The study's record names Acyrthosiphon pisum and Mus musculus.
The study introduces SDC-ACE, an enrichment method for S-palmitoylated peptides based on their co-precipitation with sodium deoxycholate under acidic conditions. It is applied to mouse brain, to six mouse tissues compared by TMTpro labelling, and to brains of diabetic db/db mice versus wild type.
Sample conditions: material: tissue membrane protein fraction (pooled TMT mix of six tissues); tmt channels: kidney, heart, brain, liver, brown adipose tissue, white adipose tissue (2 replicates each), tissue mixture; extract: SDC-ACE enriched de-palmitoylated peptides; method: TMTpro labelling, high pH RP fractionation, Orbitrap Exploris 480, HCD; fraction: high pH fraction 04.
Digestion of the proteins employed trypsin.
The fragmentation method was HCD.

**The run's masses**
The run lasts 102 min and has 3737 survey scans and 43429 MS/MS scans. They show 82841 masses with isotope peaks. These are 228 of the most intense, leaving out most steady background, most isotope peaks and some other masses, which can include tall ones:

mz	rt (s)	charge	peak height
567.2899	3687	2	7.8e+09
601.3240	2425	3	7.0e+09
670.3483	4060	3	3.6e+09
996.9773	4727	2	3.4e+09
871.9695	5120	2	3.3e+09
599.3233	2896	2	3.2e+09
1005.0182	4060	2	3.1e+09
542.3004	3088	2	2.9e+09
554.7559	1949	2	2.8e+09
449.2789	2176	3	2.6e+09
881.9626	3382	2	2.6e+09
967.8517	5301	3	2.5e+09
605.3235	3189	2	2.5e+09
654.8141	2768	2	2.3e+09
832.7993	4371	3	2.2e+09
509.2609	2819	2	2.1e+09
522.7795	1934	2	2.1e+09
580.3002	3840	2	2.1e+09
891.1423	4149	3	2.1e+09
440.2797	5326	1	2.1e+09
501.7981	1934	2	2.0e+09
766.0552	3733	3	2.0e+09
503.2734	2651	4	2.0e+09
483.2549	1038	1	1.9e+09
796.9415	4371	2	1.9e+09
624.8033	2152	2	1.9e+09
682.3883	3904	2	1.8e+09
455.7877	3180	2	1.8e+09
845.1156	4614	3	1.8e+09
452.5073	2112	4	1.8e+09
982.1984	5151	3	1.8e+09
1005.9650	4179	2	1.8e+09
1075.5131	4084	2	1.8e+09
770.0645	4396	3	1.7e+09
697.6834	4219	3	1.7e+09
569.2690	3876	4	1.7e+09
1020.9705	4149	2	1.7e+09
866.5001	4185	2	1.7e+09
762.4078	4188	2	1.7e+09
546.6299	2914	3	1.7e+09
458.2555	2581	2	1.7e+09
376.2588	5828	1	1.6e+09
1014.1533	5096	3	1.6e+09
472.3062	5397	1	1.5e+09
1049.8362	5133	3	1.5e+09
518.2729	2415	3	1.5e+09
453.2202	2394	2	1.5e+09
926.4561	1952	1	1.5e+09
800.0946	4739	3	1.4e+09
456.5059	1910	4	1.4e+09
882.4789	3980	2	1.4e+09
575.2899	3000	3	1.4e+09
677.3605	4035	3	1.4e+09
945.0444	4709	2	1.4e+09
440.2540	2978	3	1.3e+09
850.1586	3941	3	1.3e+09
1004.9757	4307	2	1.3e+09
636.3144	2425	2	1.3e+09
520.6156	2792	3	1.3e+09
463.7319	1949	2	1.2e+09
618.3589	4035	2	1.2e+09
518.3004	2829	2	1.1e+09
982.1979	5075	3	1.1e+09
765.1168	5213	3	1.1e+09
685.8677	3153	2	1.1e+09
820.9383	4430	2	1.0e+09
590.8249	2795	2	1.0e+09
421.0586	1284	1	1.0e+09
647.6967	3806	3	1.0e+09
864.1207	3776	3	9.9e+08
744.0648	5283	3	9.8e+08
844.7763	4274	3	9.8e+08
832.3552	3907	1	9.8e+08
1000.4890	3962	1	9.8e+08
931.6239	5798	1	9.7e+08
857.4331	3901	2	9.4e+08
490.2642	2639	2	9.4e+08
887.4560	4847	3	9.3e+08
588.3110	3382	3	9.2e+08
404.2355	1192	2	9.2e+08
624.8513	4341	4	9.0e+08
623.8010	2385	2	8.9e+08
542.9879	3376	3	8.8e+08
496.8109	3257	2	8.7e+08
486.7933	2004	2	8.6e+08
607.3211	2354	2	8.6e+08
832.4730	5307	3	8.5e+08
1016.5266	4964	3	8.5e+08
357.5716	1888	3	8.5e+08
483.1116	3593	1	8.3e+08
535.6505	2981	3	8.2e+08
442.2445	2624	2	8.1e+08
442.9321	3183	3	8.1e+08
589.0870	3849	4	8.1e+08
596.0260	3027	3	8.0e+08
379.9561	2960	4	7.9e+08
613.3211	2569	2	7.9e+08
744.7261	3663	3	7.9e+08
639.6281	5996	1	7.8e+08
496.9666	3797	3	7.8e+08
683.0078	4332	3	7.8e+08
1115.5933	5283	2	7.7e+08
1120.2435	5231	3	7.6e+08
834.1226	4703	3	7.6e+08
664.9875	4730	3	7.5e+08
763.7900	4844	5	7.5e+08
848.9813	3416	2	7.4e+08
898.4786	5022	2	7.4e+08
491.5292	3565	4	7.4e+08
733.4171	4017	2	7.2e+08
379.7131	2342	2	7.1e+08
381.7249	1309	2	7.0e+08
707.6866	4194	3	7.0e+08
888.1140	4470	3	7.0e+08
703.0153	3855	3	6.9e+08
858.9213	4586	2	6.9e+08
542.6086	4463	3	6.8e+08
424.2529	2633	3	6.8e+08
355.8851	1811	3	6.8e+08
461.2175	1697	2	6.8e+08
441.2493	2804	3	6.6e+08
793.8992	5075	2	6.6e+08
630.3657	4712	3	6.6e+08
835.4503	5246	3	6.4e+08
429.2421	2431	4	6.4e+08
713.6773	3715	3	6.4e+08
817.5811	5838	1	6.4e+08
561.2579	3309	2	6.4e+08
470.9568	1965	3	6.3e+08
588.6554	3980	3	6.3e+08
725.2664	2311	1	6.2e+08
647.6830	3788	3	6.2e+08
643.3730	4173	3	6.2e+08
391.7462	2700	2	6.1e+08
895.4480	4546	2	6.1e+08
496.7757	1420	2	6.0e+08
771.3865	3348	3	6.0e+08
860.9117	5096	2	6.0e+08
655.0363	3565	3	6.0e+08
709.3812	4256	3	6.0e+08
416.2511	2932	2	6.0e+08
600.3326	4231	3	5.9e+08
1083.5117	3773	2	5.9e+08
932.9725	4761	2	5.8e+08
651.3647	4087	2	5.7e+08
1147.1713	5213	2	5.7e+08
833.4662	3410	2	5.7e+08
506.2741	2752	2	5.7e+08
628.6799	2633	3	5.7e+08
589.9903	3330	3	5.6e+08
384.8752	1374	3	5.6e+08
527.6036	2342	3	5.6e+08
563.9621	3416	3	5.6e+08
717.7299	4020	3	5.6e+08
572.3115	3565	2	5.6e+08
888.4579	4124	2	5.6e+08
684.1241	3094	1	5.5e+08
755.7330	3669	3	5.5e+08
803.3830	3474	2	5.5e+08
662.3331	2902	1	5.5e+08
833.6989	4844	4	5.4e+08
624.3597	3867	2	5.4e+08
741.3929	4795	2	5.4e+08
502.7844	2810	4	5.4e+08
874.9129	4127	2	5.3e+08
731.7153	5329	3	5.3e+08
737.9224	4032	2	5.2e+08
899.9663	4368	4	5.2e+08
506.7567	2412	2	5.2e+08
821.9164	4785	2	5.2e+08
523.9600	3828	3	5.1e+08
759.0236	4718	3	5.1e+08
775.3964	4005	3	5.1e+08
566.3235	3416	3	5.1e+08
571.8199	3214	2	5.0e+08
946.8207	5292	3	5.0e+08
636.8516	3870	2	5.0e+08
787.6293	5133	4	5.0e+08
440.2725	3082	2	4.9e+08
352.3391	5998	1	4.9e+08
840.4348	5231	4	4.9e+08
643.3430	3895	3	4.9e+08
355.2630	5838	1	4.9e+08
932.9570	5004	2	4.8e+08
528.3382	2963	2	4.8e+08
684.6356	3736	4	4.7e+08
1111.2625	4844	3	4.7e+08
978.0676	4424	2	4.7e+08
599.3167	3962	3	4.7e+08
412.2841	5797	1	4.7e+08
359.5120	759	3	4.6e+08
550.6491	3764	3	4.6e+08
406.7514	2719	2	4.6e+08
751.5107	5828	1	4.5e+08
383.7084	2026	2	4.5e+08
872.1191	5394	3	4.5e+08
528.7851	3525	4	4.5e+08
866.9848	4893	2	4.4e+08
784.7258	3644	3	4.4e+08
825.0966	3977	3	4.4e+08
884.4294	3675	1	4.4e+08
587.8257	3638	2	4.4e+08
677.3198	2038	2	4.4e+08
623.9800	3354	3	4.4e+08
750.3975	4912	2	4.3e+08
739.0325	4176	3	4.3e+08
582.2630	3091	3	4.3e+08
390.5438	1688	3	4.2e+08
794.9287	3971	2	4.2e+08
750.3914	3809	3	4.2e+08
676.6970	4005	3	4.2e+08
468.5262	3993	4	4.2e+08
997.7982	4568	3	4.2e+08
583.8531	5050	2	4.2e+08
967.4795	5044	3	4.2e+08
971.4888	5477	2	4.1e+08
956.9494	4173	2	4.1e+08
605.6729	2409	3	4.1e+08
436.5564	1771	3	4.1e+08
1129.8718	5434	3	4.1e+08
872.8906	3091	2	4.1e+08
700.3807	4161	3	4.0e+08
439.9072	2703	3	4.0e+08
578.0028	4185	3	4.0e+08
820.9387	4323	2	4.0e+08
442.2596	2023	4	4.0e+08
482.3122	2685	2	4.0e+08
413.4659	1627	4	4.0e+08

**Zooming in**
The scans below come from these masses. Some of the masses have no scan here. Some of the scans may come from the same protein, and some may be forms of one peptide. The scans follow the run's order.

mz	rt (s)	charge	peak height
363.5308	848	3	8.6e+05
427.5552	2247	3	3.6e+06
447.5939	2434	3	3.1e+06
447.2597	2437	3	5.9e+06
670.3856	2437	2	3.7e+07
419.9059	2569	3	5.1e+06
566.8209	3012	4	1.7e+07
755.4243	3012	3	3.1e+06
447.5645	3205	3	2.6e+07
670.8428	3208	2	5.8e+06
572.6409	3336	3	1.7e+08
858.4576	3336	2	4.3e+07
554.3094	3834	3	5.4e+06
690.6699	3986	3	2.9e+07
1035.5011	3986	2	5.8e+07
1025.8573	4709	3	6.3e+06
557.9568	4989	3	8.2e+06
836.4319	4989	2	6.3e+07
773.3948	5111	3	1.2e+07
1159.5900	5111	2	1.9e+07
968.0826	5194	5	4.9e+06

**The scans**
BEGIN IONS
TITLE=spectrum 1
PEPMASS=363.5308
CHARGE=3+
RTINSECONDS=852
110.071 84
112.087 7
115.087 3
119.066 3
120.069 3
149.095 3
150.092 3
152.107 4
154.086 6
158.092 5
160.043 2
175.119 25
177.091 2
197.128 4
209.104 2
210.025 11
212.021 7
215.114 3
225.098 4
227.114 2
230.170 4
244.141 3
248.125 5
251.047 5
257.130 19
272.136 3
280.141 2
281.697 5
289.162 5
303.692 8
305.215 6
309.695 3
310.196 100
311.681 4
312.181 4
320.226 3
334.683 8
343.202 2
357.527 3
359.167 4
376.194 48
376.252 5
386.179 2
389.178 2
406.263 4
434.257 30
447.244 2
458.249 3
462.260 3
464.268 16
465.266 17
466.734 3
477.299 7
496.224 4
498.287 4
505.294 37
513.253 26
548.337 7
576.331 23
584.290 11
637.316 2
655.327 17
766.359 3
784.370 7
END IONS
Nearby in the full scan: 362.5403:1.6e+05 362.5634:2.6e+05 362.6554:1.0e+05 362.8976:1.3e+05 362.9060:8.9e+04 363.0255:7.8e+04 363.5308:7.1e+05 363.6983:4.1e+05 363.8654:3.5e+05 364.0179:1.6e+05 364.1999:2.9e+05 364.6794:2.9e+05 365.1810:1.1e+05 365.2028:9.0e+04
Suggested sequence: (+304.21)-EAAHSNR
How sure: high
Interpreted peaks: 110.07 immonium H; 376.19 y3; 505.29 b2; 434.26 b1; 513.25 y4; 175.12 y1; 576.33 b3; 257.13 y4++; 655.33 y6; 584.29 y5; 548.34 a3; 477.30 a2; 112.09 immonium R-NH3; 305.22 tag ion; 158.09 y1-NH3; 248.13 y4-H2O++; 289.16 y2; 359.17 y3-NH3; 225.10 int(HS); 496.22 y4-NH3; 406.26 a1; 357.53 prec-H2O+++; 272.14 y2-NH3; 209.10 int(AH); 637.32 y6-H2O; 280.14 int(AAH)

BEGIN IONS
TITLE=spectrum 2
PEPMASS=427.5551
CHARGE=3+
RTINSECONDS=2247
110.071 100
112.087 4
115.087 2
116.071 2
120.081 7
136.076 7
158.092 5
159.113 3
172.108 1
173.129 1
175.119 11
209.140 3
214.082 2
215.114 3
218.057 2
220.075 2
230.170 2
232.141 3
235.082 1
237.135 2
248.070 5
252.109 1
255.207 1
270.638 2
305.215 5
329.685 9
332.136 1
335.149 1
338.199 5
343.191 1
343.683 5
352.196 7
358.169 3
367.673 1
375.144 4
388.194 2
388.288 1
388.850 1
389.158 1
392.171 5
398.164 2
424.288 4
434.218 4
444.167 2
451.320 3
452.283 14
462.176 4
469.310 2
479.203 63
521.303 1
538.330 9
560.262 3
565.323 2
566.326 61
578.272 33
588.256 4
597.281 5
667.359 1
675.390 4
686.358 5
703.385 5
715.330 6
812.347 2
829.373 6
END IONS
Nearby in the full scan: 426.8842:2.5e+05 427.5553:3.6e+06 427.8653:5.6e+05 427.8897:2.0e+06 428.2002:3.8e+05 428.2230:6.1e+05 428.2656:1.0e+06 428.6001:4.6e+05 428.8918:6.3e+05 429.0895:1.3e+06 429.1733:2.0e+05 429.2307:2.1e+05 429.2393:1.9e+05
Suggested sequence: (+304.21)-FNHVSC(+57.02)GR
How sure: high
Interpreted peaks: 110.07 immonium H; 479.20 y4; 566.33 b2; 578.27 y5; 452.28 b1; 175.12 y1; 538.33 a2; 120.08 immonium F; 352.20 b3++; 715.33 y6; 829.37 y7; 703.39 b3; 686.36 b3-NH3; 158.09 y1-NH3; 248.07 int(SC(+57.02)); 392.17 y3; 305.22 tag ion; 343.68 b3-NH3++; 424.29 a1; 462.18 y4-NH3; 675.39 a3; 375.14 y3-NH3; 112.09 immonium R-NH3; 358.17 y6++; 209.14 int(HV-CO); 215.11 y2-NH3; 232.14 y2; 560.26 y5-H2O; 812.35 y7-NH3; 220.08 int(SC(+57.02)-CO); 237.14 int(HV); 252.11 int(NH); 343.19 b3-H2O++

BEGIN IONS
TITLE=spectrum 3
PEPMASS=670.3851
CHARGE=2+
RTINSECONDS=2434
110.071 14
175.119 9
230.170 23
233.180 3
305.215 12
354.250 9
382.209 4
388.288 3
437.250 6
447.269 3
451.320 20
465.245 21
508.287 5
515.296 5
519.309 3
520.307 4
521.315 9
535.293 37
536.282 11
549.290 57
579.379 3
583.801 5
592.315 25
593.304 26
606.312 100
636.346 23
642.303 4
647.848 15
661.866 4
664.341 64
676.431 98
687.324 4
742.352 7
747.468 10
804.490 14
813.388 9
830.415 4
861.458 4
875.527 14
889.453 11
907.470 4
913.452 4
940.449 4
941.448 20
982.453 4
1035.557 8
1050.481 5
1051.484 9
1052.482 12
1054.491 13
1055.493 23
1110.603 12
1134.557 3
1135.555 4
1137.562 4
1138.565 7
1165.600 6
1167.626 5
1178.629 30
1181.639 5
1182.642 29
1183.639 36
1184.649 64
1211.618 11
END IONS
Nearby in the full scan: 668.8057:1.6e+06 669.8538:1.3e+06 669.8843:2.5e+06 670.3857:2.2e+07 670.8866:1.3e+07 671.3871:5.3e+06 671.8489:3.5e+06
Suggested sequence: (+304.21)-C(+57.02)AGAPQK(+304.21)
How sure: high
Interpreted peaks: 676.43 y3; 664.34 b4; 593.30 b3; 636.35 a4; 465.25 b1; 451.32 y1; 875.53 y6; 804.49 y5; 305.22 tag ion; 536.28 b2; 889.45 b6; 747.47 y4; 437.25 a1; 508.29 a2; 861.46 a6; 579.38 y2

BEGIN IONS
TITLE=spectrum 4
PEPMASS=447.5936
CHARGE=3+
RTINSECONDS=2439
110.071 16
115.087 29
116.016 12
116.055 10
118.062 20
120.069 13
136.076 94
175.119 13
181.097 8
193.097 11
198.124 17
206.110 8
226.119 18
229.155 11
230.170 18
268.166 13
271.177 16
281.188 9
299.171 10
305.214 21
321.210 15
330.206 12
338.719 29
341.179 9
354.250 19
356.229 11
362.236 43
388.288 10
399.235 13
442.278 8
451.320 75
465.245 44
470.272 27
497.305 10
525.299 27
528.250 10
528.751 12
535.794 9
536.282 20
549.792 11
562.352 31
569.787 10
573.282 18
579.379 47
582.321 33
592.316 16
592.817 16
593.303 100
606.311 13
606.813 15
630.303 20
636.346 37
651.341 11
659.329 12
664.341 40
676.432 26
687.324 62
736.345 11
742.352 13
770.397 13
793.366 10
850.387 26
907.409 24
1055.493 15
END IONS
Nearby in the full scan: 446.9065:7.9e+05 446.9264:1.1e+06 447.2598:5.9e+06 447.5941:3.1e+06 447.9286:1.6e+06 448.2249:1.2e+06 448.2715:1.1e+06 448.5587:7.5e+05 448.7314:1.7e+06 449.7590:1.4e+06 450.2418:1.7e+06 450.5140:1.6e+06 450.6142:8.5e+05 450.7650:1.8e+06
Suggested sequence: (+304.21)-C(+57.02)AGAPQK(+304.21) selected as M+1
How sure: high
Interpreted peaks: 593.30 b3; 451.32 y1; 579.38 y2; 465.25 b1; 664.34 b4; 636.35 a4; 562.35 y2-NH3; 338.72 y3++; 676.43 y3; 305.21 tag ion; 536.28 b2; 226.12 int(GAP); 330.21 y3-NH3++

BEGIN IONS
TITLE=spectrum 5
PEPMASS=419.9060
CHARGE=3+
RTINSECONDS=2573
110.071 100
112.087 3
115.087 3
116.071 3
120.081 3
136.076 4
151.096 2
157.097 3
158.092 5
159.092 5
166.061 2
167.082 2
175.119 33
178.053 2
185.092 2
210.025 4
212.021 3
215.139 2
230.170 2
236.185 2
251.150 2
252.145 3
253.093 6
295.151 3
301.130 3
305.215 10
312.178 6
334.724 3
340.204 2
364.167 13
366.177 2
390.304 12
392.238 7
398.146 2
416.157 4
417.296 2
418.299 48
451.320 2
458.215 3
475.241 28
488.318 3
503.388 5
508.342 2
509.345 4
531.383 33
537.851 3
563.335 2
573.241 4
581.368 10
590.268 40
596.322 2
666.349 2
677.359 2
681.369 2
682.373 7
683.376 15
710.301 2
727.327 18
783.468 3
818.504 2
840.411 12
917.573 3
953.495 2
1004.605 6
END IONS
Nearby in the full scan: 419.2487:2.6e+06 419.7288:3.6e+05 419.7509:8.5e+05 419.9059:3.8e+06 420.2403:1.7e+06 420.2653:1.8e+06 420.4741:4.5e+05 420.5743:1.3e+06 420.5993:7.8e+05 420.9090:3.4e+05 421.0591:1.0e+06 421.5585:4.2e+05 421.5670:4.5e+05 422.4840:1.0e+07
Suggested sequence: (+304.21)-LLHDYHR
How sure: high
Interpreted peaks: 110.07 immonium H; 418.30 b1; 590.27 y4; 531.38 b2; 175.12 y1; 475.24 y3; 727.33 y5; 364.17 y5++; 390.30 a1; 840.41 y6; 305.22 tag ion; 392.24 b4++; 312.18 y2; 253.09 int(HD); 158.09 y1-NH3; 503.39 a2; 416.16 int(HDY); 573.24 y4-NH3; 136.08 immonium Y; 301.13 int(YH); 112.09 immonium R-NH3; 295.15 y2-NH3; 334.72 b3++; 783.47 b4; 458.22 y3-NH3; 710.30 y5-NH3; 366.18 int(LHD); 251.15 int(LH)

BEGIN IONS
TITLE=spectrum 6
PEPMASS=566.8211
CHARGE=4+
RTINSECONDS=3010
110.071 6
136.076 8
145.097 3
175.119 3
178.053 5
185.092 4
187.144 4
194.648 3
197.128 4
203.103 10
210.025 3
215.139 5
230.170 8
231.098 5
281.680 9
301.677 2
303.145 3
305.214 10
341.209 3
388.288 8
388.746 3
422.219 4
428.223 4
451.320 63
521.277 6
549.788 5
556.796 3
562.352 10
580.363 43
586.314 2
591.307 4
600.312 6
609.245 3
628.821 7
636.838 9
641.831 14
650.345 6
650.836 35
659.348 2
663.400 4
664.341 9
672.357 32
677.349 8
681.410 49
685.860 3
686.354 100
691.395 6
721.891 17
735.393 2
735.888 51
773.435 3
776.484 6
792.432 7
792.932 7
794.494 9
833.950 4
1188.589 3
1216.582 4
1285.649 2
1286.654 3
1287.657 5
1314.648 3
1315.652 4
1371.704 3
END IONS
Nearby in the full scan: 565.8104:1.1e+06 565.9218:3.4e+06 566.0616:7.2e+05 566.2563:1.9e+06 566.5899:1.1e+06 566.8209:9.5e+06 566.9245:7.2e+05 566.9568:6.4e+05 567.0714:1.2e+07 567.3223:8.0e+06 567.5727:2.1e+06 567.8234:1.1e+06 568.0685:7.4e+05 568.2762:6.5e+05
Suggested sequence: YRC(+57.02)EK(+304.21)GTTAVLTEK(+304.21)
How sure: high
Interpreted peaks: 686.35 b9++; 451.32 y1; 735.89 b10++; 681.41 y3; 580.36 y2; 650.84 b8++; 641.83 b8-H2O++; 203.10 int(TT); 305.21 tag ion; 562.35 y2-H2O; 794.49 y4; 281.68 y2-H2O++; 136.08 immonium Y; 677.35 b9-H2O++; 792.93 b11++ isotope; 792.43 b11++; 521.28 b5++; 600.31 b7++; 776.48 y4-H2O; 549.79 b6++; 215.14 int(LT); 231.10 int(TE); 187.14 int(LT-CO); 833.95 b12-H2O++; 197.13 int(LT-H2O); 185.09 int(TT-H2O); 663.40 y3-H2O; 591.31 b7-H2O++; 341.21 y3++; 1371.70 b9; 609.25 b4; 303.15 b2-NH3; 388.75 y4-H2O++

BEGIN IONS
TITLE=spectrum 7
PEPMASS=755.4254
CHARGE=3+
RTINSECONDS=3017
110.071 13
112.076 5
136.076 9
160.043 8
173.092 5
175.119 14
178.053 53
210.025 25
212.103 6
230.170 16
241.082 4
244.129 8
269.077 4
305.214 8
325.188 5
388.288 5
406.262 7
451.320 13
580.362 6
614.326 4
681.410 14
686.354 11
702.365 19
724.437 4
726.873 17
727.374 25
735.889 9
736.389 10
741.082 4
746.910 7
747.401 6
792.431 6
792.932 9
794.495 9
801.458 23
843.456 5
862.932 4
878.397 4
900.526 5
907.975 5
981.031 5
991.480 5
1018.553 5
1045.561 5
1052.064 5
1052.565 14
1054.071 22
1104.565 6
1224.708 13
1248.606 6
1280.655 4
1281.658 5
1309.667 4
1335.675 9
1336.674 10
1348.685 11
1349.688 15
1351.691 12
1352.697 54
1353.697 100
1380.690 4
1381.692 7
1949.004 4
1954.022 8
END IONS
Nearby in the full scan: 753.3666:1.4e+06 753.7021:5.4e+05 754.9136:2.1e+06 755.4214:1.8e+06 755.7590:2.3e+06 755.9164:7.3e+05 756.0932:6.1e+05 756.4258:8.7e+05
Same neutral mass as scan 6, at another charge and at about the same time. Shared peaks include that scan's b9++, b10++, b11++, y1, y2, y3 and y4.
Suggested sequence: YRC(+57.02)EK(+304.21)GTTAVLTEK(+304.21)
How sure: fairly high
Interpreted peaks: 1353.70 b9-H2O; 727.37 b10-NH3++; 681.41 y3; 451.32 y1; 686.35 b9++; 736.39 b10++ isotope; 794.50 y4; 136.08 immonium Y; 735.89 b10++; 792.93 b11++ isotope; 305.21 tag ion; 580.36 y2; 792.43 b11++

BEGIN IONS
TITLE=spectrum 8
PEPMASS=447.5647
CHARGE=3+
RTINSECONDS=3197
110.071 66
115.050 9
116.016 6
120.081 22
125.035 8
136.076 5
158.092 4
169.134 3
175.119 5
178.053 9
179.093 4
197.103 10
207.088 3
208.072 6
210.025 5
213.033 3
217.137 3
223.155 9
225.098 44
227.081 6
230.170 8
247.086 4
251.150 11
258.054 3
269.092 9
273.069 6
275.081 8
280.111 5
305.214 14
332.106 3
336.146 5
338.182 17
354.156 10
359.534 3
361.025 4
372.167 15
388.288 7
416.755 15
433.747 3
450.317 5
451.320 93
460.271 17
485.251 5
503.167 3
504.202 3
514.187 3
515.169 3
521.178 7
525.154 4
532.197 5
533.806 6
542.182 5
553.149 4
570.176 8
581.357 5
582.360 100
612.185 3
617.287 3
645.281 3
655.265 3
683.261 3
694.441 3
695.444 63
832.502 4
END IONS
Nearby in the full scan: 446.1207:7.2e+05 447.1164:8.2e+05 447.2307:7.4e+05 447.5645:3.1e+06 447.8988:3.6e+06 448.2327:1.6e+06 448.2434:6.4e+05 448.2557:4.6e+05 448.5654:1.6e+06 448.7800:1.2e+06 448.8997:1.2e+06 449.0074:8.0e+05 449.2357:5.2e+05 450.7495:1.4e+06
Suggested sequence: NC(+57.02)FSHLMK(+304.21)
How sure: high
Interpreted peaks: 582.36 y2; 451.32 y1; 110.07 immonium H; 695.44 y3; 225.10 int(SH); 120.08 immonium F; 460.27 y5++; 338.18 int(SHL); 372.17 int(FSH); 416.76 y4++; 305.21 tag ion; 251.15 int(HL); 354.16 int(FSH-H2O); 197.10 int(SH-CO); 223.16 int(HL-CO); 275.08 b2; 533.81 y6++; 532.20 int(C(+57.02)FSH); 485.25 int(FSHL); 832.50 y4; 247.09 a2; 207.09 int(SH-H2O); 258.05 b2-NH3

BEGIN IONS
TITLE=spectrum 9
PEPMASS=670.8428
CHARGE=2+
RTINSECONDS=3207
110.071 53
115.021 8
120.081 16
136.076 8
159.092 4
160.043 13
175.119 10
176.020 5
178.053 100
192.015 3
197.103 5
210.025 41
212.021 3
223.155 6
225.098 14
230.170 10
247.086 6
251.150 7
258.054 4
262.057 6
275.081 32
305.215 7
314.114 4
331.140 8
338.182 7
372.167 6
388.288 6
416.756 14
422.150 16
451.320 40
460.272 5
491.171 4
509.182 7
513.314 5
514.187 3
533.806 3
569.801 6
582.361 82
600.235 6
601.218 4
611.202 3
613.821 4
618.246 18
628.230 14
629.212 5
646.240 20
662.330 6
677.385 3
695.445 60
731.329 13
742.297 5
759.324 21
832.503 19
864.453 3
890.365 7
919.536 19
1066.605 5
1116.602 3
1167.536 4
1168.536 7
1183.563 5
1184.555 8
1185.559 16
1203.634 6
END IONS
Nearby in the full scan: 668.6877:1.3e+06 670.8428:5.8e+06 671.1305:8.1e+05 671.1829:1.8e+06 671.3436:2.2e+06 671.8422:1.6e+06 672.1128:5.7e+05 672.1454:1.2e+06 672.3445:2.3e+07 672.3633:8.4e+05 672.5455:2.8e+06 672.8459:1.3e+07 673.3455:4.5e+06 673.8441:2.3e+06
The same neutral mass as scan 8, in a different charge state and at about the same time. Recurring here: scan 8's b2, y1, y2, y3, y4, y4++, y5++ and y6++.
Suggested sequence: NC(+57.02)FSHLMK(+304.21)
How sure: high
Interpreted peaks: 582.36 y2; 695.45 y3; 110.07 immonium H; 451.32 y1; 275.08 b2; 759.32 b6; 646.24 b5; 832.50 y4; 919.54 y5; 618.25 a5; 120.08 immonium F; 422.15 b3; 628.23 b5-H2O; 416.76 y4++; 225.10 int(SH); 731.33 a6; 251.15 int(HL); 338.18 int(SHL); 890.37 b7; 509.18 b4; 305.22 tag ion; 223.16 int(HL-CO); 662.33 prec-NH3++; 247.09 a2; 372.17 int(FSH); 629.21 b5-NH3; 1066.61 y6; 460.27 y5++; 742.30 b6-NH3; 197.10 int(SH-CO); 258.05 b2-NH3; 491.17 b4-H2O; 613.82 y7++; 533.81 y6++

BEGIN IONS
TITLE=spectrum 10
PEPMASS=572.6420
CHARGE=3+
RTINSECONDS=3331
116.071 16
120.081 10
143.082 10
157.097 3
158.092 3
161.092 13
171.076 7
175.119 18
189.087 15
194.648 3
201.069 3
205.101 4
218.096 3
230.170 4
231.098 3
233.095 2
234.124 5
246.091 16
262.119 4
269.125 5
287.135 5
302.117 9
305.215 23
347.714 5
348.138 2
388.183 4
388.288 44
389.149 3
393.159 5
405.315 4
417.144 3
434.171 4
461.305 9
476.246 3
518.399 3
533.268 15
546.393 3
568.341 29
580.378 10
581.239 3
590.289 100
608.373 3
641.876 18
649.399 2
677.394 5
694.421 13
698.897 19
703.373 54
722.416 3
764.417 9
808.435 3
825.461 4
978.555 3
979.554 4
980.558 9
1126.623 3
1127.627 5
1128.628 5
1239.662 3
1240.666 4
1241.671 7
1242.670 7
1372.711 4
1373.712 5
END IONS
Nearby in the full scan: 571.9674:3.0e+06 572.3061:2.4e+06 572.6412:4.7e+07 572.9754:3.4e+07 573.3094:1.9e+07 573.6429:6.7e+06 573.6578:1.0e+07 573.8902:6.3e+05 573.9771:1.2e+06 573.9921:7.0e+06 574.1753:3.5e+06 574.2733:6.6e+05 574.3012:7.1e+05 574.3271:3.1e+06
Suggested sequence: STMNFK(+304.21)IGGATER
How sure: high
Interpreted peaks: 590.29 y6; 703.37 y7; 568.34 y8++; 305.22 tag ion; 698.90 y10++; 175.12 y1; 641.88 y9++; 246.09 int(MN); 533.27 y5; 189.09 b2; 694.42 int(NFK(+304.21)); 161.09 a2; 120.08 immonium F; 580.38 int(FK(+304.21)); 764.42 y11++; 302.12 b3-H2O; 171.08 b2-H2O; 287.14 y2-NH3; 393.16 int(MNF); 234.12 int(NF-CO); 262.12 int(NF); 388.18 y3-NH3; 825.46 int(MNFK(+304.21)); 205.10 int(TM-CO); 1240.67 b9; 434.17 b4; 417.14 b4-NH3; 518.40 int(K(+304.21)I-CO); 581.24 b5; 158.09 y1-NH3; 476.25 y4; 546.39 int(K(+304.21)I); 1126.62 b7; 231.10 int(TE); 218.10 int(MN-CO); 233.10 int(TM)

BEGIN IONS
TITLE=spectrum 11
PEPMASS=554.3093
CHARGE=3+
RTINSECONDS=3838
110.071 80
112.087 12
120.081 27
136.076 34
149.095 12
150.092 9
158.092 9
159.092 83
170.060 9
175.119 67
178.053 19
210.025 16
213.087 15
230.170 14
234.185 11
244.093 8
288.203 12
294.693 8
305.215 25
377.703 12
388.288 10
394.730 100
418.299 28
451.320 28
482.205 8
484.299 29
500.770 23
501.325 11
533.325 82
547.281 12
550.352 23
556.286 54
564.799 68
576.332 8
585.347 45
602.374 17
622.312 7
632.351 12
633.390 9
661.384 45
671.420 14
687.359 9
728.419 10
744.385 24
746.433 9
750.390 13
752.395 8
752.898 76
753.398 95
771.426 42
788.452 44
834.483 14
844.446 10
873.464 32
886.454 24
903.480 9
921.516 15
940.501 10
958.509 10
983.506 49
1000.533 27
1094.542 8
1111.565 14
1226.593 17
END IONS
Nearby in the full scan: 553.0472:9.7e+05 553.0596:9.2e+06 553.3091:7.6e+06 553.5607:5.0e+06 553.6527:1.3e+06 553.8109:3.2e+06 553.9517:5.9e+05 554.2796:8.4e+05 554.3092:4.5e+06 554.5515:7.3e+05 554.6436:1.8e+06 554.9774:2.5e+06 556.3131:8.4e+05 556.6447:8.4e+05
Suggested sequence: (+304.21)-LDQPDWTGRLR
How sure: high
Interpreted peaks: 394.73 y6++; 159.09 immonium W; 533.33 b2; 564.80 y9++; 175.12 y1; 556.29 y9-NH3++; 983.51 y8-NH3; 585.35 y5-NH3; 661.38 b3; 788.45 y6; 771.43 y6-NH3; 873.46 b5; 484.30 y4-NH3; 418.30 b1; 1000.53 y8; 305.22 tag ion; 886.45 y7-NH3; 500.77 y8++; 1226.59 y10-NH3; 602.37 y5; 213.09 int(PD); 1111.57 y9-NH3; 112.09 immonium R-NH3; 288.20 y2; 501.33 y4; 633.39 a3; 158.09 y1-NH3; 687.36 b9++; 903.48 y7; 244.09 int(DQ); 622.31 y10++

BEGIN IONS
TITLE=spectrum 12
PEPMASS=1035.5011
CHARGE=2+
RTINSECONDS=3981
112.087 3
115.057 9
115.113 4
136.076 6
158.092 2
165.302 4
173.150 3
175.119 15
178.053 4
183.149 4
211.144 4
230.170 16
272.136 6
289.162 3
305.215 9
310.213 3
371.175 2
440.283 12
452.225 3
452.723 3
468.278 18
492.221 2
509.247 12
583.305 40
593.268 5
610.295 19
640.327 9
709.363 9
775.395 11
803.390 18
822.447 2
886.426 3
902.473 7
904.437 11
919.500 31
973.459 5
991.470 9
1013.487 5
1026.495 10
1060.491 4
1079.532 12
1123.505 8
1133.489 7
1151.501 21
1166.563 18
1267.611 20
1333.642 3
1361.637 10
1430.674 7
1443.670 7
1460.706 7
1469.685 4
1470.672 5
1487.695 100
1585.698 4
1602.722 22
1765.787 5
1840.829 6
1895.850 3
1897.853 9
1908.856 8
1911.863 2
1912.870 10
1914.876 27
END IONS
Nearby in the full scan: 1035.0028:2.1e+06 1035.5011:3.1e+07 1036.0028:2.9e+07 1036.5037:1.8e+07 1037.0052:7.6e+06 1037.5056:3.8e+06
Suggested sequence: (+304.21)-YDGYTSC(+57.02)PLVTGYNR
How sure: high
Interpreted peaks: 1487.70 y13; 583.31 b2; 919.50 y8; 1602.72 y14; 1151.50 b7; 1267.61 y11; 610.30 y5; 468.28 b1; 803.39 b4; 1166.56 y10; 175.12 y1; 440.28 a1; 1079.53 y9; 509.25 y4; 775.40 a4; 904.44 b5; 1026.50 prec-H2O++; 1361.64 b9; 991.47 b6; 640.33 b3; 305.22 tag ion; 709.36 y6; 1123.51 a7; 1430.67 y12; 1133.49 b7-H2O; 1460.71 b10; 902.47 y8-NH3; 272.14 y2-NH3; 136.08 immonium Y; 593.27 y5-NH3; 973.46 b6-H2O; 1470.67 y13-NH3; 183.15 int(PL-CO); 211.14 int(PL); 1585.70 y14-NH3; 1469.69 y13-H2O; 1333.64 a9; 289.16 y2; 112.09 immonium R-NH3; 310.21 int(PLV); 886.43 b5-H2O; 452.23 y3; 158.09 y1-NH3; 822.45 y7; 492.22 y4-NH3; 371.18 int(C(+57.02)PL)

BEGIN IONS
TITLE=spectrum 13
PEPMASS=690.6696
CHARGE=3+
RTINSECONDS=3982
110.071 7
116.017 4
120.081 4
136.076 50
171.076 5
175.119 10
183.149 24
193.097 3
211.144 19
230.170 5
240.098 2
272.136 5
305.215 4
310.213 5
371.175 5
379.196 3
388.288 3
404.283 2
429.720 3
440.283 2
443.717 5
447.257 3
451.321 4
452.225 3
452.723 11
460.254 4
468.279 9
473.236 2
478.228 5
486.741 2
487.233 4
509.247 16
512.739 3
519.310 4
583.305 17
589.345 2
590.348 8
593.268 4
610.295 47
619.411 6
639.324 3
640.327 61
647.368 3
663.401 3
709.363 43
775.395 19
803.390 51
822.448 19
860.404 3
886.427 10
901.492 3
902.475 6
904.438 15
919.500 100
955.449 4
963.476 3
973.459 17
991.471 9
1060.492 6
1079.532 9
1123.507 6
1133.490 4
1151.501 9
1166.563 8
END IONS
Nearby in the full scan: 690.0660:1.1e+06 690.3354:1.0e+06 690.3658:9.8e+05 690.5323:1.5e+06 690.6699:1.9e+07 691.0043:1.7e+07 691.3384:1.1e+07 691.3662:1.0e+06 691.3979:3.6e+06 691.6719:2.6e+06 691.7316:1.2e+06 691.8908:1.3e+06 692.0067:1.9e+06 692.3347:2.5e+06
Same neutral mass as scan 12, at another charge and at about the same time. Recurring here: scan 12's y3, y4, y5, y6, y7, y8, y9 and y10.
Suggested sequence: (+304.21)-YDGYTSC(+57.02)PLVTGYNR
How sure: high
Interpreted peaks: 919.50 y8; 640.33 b3; 803.39 b4; 136.08 immonium Y; 610.30 y5; 709.36 y6; 183.15 int(PL-CO); 822.45 y7; 775.40 a4; 211.14 int(PL); 583.31 b2; 973.46 b6-H2O; 509.25 y4; 904.44 b5; 886.43 b5-H2O; 175.12 y1; 991.47 b6; 1079.53 y9; 468.28 b1; 1151.50 b7; 1166.56 y10; 902.48 y8-NH3; 1123.51 a7; 310.21 int(PLV); 272.14 y2-NH3; 371.18 int(C(+57.02)PL); 305.22 tag ion; 1133.49 b7-H2O; 593.27 y5-NH3; 460.25 y8++; 963.48 a6; 901.49 y8-H2O; 452.23 y3; 440.28 a1

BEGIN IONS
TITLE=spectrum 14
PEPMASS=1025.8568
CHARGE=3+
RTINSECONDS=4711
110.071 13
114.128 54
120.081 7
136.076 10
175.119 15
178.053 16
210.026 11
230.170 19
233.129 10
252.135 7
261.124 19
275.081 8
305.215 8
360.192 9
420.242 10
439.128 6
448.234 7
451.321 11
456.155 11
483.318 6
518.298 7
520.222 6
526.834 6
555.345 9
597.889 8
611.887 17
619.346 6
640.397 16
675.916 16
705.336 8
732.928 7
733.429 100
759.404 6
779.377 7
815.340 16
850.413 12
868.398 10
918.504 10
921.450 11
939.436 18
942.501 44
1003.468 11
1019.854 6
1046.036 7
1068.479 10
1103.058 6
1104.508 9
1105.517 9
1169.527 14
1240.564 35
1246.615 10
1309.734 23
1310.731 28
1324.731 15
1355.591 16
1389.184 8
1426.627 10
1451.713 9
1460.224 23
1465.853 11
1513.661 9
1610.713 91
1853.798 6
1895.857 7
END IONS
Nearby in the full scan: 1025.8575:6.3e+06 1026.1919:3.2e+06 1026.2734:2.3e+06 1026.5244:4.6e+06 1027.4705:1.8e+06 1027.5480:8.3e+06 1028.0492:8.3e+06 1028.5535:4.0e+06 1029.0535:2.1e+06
Suggested sequence: (+304.21)-DK(+304.21)LSGLGADPSADATEAYQELC(+57.02)R
How sure: high
Interpreted peaks: 733.43 b9++; 1610.71 y14; 1240.56 y10; 939.44 y7; 611.89 b6++; 675.92 b8++; 640.40 b7++; 1355.59 y11; 175.12 y1; 1169.53 y9; 1465.85 b9; 918.50 b13++; 420.24 b1; 136.08 immonium Y; 1068.48 y8; 1426.63 y12; 868.40 y6; 555.35 b5++; 1513.66 y13; 305.22 tag ion; 705.34 y5; 448.23 y3; 1853.80 y17; 526.83 b4++; 1019.85 prec-H2O+++; 483.32 b3++

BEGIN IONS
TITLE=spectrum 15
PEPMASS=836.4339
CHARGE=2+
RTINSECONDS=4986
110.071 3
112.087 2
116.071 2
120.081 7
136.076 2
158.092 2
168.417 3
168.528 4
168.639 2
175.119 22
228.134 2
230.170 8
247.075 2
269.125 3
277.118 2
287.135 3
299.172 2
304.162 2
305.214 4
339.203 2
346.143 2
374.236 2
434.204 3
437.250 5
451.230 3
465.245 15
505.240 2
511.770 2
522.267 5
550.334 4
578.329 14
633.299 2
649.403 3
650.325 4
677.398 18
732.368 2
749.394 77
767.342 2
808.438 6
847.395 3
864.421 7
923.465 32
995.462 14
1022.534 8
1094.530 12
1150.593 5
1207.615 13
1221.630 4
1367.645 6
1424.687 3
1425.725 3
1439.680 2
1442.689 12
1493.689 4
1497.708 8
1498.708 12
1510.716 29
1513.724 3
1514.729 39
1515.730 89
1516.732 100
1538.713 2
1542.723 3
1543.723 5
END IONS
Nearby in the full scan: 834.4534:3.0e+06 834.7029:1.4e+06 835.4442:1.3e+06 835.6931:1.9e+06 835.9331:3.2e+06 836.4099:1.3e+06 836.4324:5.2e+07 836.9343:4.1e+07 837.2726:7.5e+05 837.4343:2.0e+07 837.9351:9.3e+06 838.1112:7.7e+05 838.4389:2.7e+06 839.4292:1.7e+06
Suggested sequence: (+304.21)-C(+57.02)LVMDVQAFER
How sure: high
Interpreted peaks: 749.39 y6; 923.47 b5; 175.12 y1; 677.40 b3; 465.25 b1; 578.33 b2; 995.46 y8; 1207.62 y10; 1094.53 y9; 1022.53 b6; 864.42 y7; 120.08 immonium F; 808.44 b4; 1150.59 b7; 437.25 a1; 522.27 y4; 305.21 tag ion; 650.33 y5; 1221.63 b8; 550.33 a2; 434.20 y3-NH3; 451.23 y3; 847.40 y7-NH3; 287.14 y2-NH3; 649.40 a3; 247.08 int(MD); 277.12 int(FE); 158.09 y1-NH3; 346.14 int(VMD); 228.13 int(VQ); 505.24 y4-NH3; 304.16 y2; 112.09 immonium R-NH3; 633.30 y5-NH3; 299.17 int(VQA); 732.37 y6-NH3

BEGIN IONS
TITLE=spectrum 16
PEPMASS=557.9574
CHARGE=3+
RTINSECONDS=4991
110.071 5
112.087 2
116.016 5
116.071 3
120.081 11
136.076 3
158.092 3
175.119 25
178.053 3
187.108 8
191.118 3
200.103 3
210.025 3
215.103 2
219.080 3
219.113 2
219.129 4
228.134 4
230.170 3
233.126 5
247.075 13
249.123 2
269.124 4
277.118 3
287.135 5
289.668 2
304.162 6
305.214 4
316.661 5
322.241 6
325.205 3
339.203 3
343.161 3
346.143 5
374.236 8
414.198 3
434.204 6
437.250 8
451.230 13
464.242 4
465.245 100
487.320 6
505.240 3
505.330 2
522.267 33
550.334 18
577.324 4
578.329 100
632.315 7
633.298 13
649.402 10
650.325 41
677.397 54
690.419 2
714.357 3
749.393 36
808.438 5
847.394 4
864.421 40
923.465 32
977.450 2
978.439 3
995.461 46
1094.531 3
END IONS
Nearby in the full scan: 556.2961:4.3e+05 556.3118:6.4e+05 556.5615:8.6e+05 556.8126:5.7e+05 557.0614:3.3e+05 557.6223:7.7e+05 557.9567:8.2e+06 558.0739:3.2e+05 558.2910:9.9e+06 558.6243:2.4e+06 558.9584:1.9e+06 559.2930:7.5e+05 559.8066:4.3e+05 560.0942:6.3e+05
Same neutral mass as scan 15, in a different charge state and at about the same time. The peaks in common include scan 15's y2, y3, y4, y5, y6, y7, y8 and y9.
Suggested sequence: (+304.21)-C(+57.02)LVMDVQAFER
How sure: high
Interpreted peaks: 465.25 b1; 578.33 b2; 677.40 b3; 995.46 y8; 650.33 y5; 864.42 y7; 749.39 y6; 522.27 y4; 923.47 b5; 175.12 y1; 550.33 a2; 247.08 int(MD); 451.23 y3; 633.30 y5-NH3; 120.08 immonium F; 649.40 a3; 187.11 int(DV-CO); 437.25 a1; 632.32 y5-H2O; 304.16 y2; 434.20 y3-NH3; 287.14 y2-NH3; 316.66 y5-H2O++; 346.14 int(VMD); 808.44 b4; 305.21 tag ion; 847.39 y7-NH3; 228.13 int(VQ); 158.09 y1-NH3; 343.16 int(DVQ); 1094.53 y9; 277.12 int(FE); 219.08 int(MD-CO); 191.12 int(AF-CO); 200.10 int(QA); 414.20 int(DVQA); 505.24 y4-NH3; 978.44 y8-NH3; 112.09 immonium R-NH3; 249.12 int(FE-CO); 215.10 int(DV); 977.45 y8-H2O; 219.11 int(AF)

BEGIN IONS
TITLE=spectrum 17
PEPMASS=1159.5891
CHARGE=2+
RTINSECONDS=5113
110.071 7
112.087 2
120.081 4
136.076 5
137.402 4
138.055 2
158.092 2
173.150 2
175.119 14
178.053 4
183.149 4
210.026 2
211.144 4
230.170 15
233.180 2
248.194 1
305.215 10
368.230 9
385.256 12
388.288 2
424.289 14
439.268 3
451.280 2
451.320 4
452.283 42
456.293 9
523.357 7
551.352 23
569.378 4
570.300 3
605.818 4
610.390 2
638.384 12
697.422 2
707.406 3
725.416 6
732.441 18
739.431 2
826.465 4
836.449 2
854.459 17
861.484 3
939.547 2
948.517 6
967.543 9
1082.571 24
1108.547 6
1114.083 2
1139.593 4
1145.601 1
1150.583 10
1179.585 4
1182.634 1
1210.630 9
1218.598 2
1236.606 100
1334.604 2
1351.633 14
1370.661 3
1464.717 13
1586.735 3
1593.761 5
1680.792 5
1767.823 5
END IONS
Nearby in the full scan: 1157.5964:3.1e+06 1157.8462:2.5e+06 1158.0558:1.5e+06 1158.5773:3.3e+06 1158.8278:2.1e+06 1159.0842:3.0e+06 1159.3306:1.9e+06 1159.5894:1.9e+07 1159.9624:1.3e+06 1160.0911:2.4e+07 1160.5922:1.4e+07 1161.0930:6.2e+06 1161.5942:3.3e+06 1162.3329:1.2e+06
Suggested sequence: (+304.21)-FVSSELDGAC(+57.02)SEYLAPLR
How sure: high
Interpreted peaks: 1236.61 y11; 452.28 b1; 1082.57 b7; 551.35 b2; 732.44 y6; 854.46 b5; 175.12 y1; 424.29 a1; 1351.63 y12; 1464.72 y13; 385.26 y3; 638.38 b3; 305.22 tag ion; 1150.58 prec-H2O++; 368.23 y3-NH3; 967.54 b6; 1210.63 b9; 456.29 y4; 523.36 a2; 1108.55 y9; 725.42 b4; 948.52 y8; 136.08 immonium Y; 1767.82 y16; 1680.79 y15; 1593.76 y14; 120.08 immonium F; 1179.59 y10; 569.38 y5; 1139.59 b8; 183.15 int(PL-CO); 211.14 int(PL); 826.47 a5; 861.48 y7; 1586.74 b12; 439.27 y4-NH3; 707.41 b4-H2O; 1370.66 b10; 1334.60 y12-NH3; 836.45 b5-H2O; 112.09 immonium R-NH3; 158.09 y1-NH3; 610.39 a3; 939.55 a6; 1218.60 y11-H2O; 697.42 a4; 1182.63 a9

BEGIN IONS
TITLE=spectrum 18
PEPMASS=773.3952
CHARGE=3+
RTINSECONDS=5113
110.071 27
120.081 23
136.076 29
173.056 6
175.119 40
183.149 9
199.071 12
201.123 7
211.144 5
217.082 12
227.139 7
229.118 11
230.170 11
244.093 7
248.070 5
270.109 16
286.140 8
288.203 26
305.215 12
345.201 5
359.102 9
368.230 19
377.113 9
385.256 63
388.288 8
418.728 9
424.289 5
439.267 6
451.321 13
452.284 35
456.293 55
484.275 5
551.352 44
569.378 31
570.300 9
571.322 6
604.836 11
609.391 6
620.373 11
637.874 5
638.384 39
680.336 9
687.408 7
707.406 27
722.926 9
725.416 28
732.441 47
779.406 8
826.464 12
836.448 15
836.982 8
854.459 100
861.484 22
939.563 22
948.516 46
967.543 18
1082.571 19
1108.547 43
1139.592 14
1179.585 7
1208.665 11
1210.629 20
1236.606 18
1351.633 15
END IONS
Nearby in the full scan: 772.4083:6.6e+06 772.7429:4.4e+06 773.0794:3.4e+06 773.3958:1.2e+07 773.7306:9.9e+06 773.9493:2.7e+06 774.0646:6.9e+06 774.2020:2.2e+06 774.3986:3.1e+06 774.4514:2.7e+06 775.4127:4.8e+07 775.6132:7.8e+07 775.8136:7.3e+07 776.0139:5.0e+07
Same neutral mass as scan 17, at another charge and at about the same time. Shared peaks include scan 17's y5, y6, y7, y8, y9, y10, y11 and y12.
Suggested sequence: (+304.21)-FVSSELDGAC(+57.02)SEYLAPLR
How sure: high
Interpreted peaks: 854.46 b5; 385.26 y3; 456.29 y4; 732.44 y6; 948.52 y8; 551.35 b2; 1108.55 y9; 175.12 y1; 638.38 b3; 452.28 b1; 569.38 y5; 136.08 immonium Y; 725.42 b4; 707.41 b4-H2O; 288.20 y2; 120.08 immonium F; 861.48 y7; 1210.63 b9; 368.23 y3-NH3; 1082.57 b7; 967.54 b6; 1236.61 y11; 1351.63 y12; 836.45 b5-H2O; 1139.59 b8; 826.46 a5; 217.08 int(SE); 305.22 tag ion; 199.07 int(SE-H2O); 620.37 b3-H2O; 229.12 int(LD); 183.15 int(PL-CO); 359.10 int(C(+57.02)SE-H2O); 377.11 int(C(+57.02)SE); 286.14 int(LDG); 1179.59 y10; 201.12 int(LD-CO); 244.09 int(DGA); 439.27 y4-NH3; 173.06 int(DG); 211.14 int(PL); 248.07 int(C(+57.02)S); 424.29 a1

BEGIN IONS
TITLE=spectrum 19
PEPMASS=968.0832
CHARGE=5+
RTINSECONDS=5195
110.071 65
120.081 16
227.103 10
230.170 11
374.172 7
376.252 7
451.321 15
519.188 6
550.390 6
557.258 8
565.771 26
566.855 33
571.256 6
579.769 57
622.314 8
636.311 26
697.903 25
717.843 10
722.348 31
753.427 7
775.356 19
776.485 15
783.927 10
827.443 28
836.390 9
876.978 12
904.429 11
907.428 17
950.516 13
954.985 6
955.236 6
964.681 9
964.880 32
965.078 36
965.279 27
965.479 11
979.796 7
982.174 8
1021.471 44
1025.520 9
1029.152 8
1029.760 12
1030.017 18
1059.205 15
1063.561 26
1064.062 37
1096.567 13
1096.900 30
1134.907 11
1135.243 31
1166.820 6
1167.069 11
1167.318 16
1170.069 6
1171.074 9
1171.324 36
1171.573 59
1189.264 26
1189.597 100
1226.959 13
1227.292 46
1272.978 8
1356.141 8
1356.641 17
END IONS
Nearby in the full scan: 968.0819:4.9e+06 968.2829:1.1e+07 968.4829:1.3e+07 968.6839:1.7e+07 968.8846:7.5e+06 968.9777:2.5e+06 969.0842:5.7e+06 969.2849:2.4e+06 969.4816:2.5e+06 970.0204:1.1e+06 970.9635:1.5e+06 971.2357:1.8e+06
Suggested sequence: (+304.21)-AC(+57.02)ADGGANHLYDLTEGERESFLPEFVSGDFDSIRPEVK(+304.21)
How sure: high
Interpreted peaks: 1189.60 y28+++ isotope; 110.07 immonium H; 579.77 b9++; 1227.29 y29+++ isotope; 1021.47 b8; 1064.06 y16++ isotope; 965.08 prec-NH3^5 2nd isotope; 566.86 y7++; 964.88 prec-NH3^5 isotope; 722.35 b4; 1135.24 y27+++ isotope; 1096.90 y26+++ isotope; 827.44 y12++; 965.28 prec-NH3^5 3rd isotope; 1189.26 y28+++; 1063.56 y16++; 636.31 b10++; 697.90 y9++; 775.36 b12++; 1356.64 b22++ isotope; 907.43 b7; 120.08 immonium F; 451.32 y1; 776.49 y4; 1226.96 y29+++; 1096.57 y26+++; 950.52 y14++; 876.98 y13++; 904.43 b22+++; 1134.91 y27+++; 227.10 int(PE); 717.84 b11++; 783.93 y11++; 836.39 b6; 964.68 prec-NH3^5; 1356.14 b22++; 982.17 y23+++; 374.17 int(PEF); 376.25 b1; 979.80 b24+++; 550.39 y2; 571.26 b9-NH3++

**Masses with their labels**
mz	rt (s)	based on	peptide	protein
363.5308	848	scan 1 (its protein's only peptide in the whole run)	(+304.21)-EAAHSNR	Aldh18a1 (rests on one peptide)
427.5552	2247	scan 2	(+304.21)-FNHVSC(+57.02)GR	Tbc1d1
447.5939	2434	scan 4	(+304.21)-C(+57.02)AGAPQK(+304.21) selected as M+1	Sqor
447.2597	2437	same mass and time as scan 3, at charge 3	(+304.21)-C(+57.02)AGAPQK(+304.21)	Sqor
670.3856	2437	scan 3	(+304.21)-C(+57.02)AGAPQK(+304.21)	Sqor
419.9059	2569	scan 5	(+304.21)-LLHDYHR	Tbc1d1 (or a close relative)
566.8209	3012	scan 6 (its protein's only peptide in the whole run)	YRC(+57.02)EK(+304.21)GTTAVLTEK(+304.21)	Psmb7 (rests on one peptide)
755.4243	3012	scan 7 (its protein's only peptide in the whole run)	YRC(+57.02)EK(+304.21)GTTAVLTEK(+304.21)	Psmb7 (rests on one peptide)
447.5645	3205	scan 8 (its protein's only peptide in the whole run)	NC(+57.02)FSHLMK(+304.21)	Mpi (rests on one peptide)
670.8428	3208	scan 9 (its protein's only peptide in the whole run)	NC(+57.02)FSHLMK(+304.21)	Mpi (rests on one peptide)
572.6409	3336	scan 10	STMNFK(+304.21)IGGATER	Fh
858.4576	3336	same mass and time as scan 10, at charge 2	STMNFK(+304.21)IGGATER	Fh
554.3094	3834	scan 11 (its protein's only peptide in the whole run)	(+304.21)-LDQPDWTGRLR	Necap1 (rests on one peptide)
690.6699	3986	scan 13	(+304.21)-YDGYTSC(+57.02)PLVTGYNR	Sqor
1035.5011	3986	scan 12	(+304.21)-YDGYTSC(+57.02)PLVTGYNR	Sqor
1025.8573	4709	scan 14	(+304.21)-DK(+304.21)LSGLGADPSADATEAYQELC(+57.02)R	Ptprn2
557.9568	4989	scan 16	(+304.21)-C(+57.02)LVMDVQAFER	Prkar2a
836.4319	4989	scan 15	(+304.21)-C(+57.02)LVMDVQAFER	Prkar2a
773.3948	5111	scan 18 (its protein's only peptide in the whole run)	(+304.21)-FVSSELDGAC(+57.02)SEYLAPLR	Npr2 (rests on one peptide)
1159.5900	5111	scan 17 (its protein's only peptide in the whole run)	(+304.21)-FVSSELDGAC(+57.02)SEYLAPLR	Npr2 (rests on one peptide)
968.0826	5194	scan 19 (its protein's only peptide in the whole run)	(+304.21)-AC(+57.02)ADGGANHLYDLTEGERESFLPEFVSGDFDSIRPEVK(+304.21)	Tpk1 (rests on one peptide)

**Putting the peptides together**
- Scans 2 and 5: 2 peptides of TBC1 domain family member 1 (Tbc1d1, Q60949). These scans cover residues 200-207 and 1030-1036 of its 1255 residues. 1 of the peptides could also come from a close relative.
- Scans 3, 4, 12 and 13: 2 peptides of Sulfide:quinone oxidoreductase, mitochondrial (Sqor, Q9R112). These scans cover residues 201-207 and 373-387 of its 450 residues.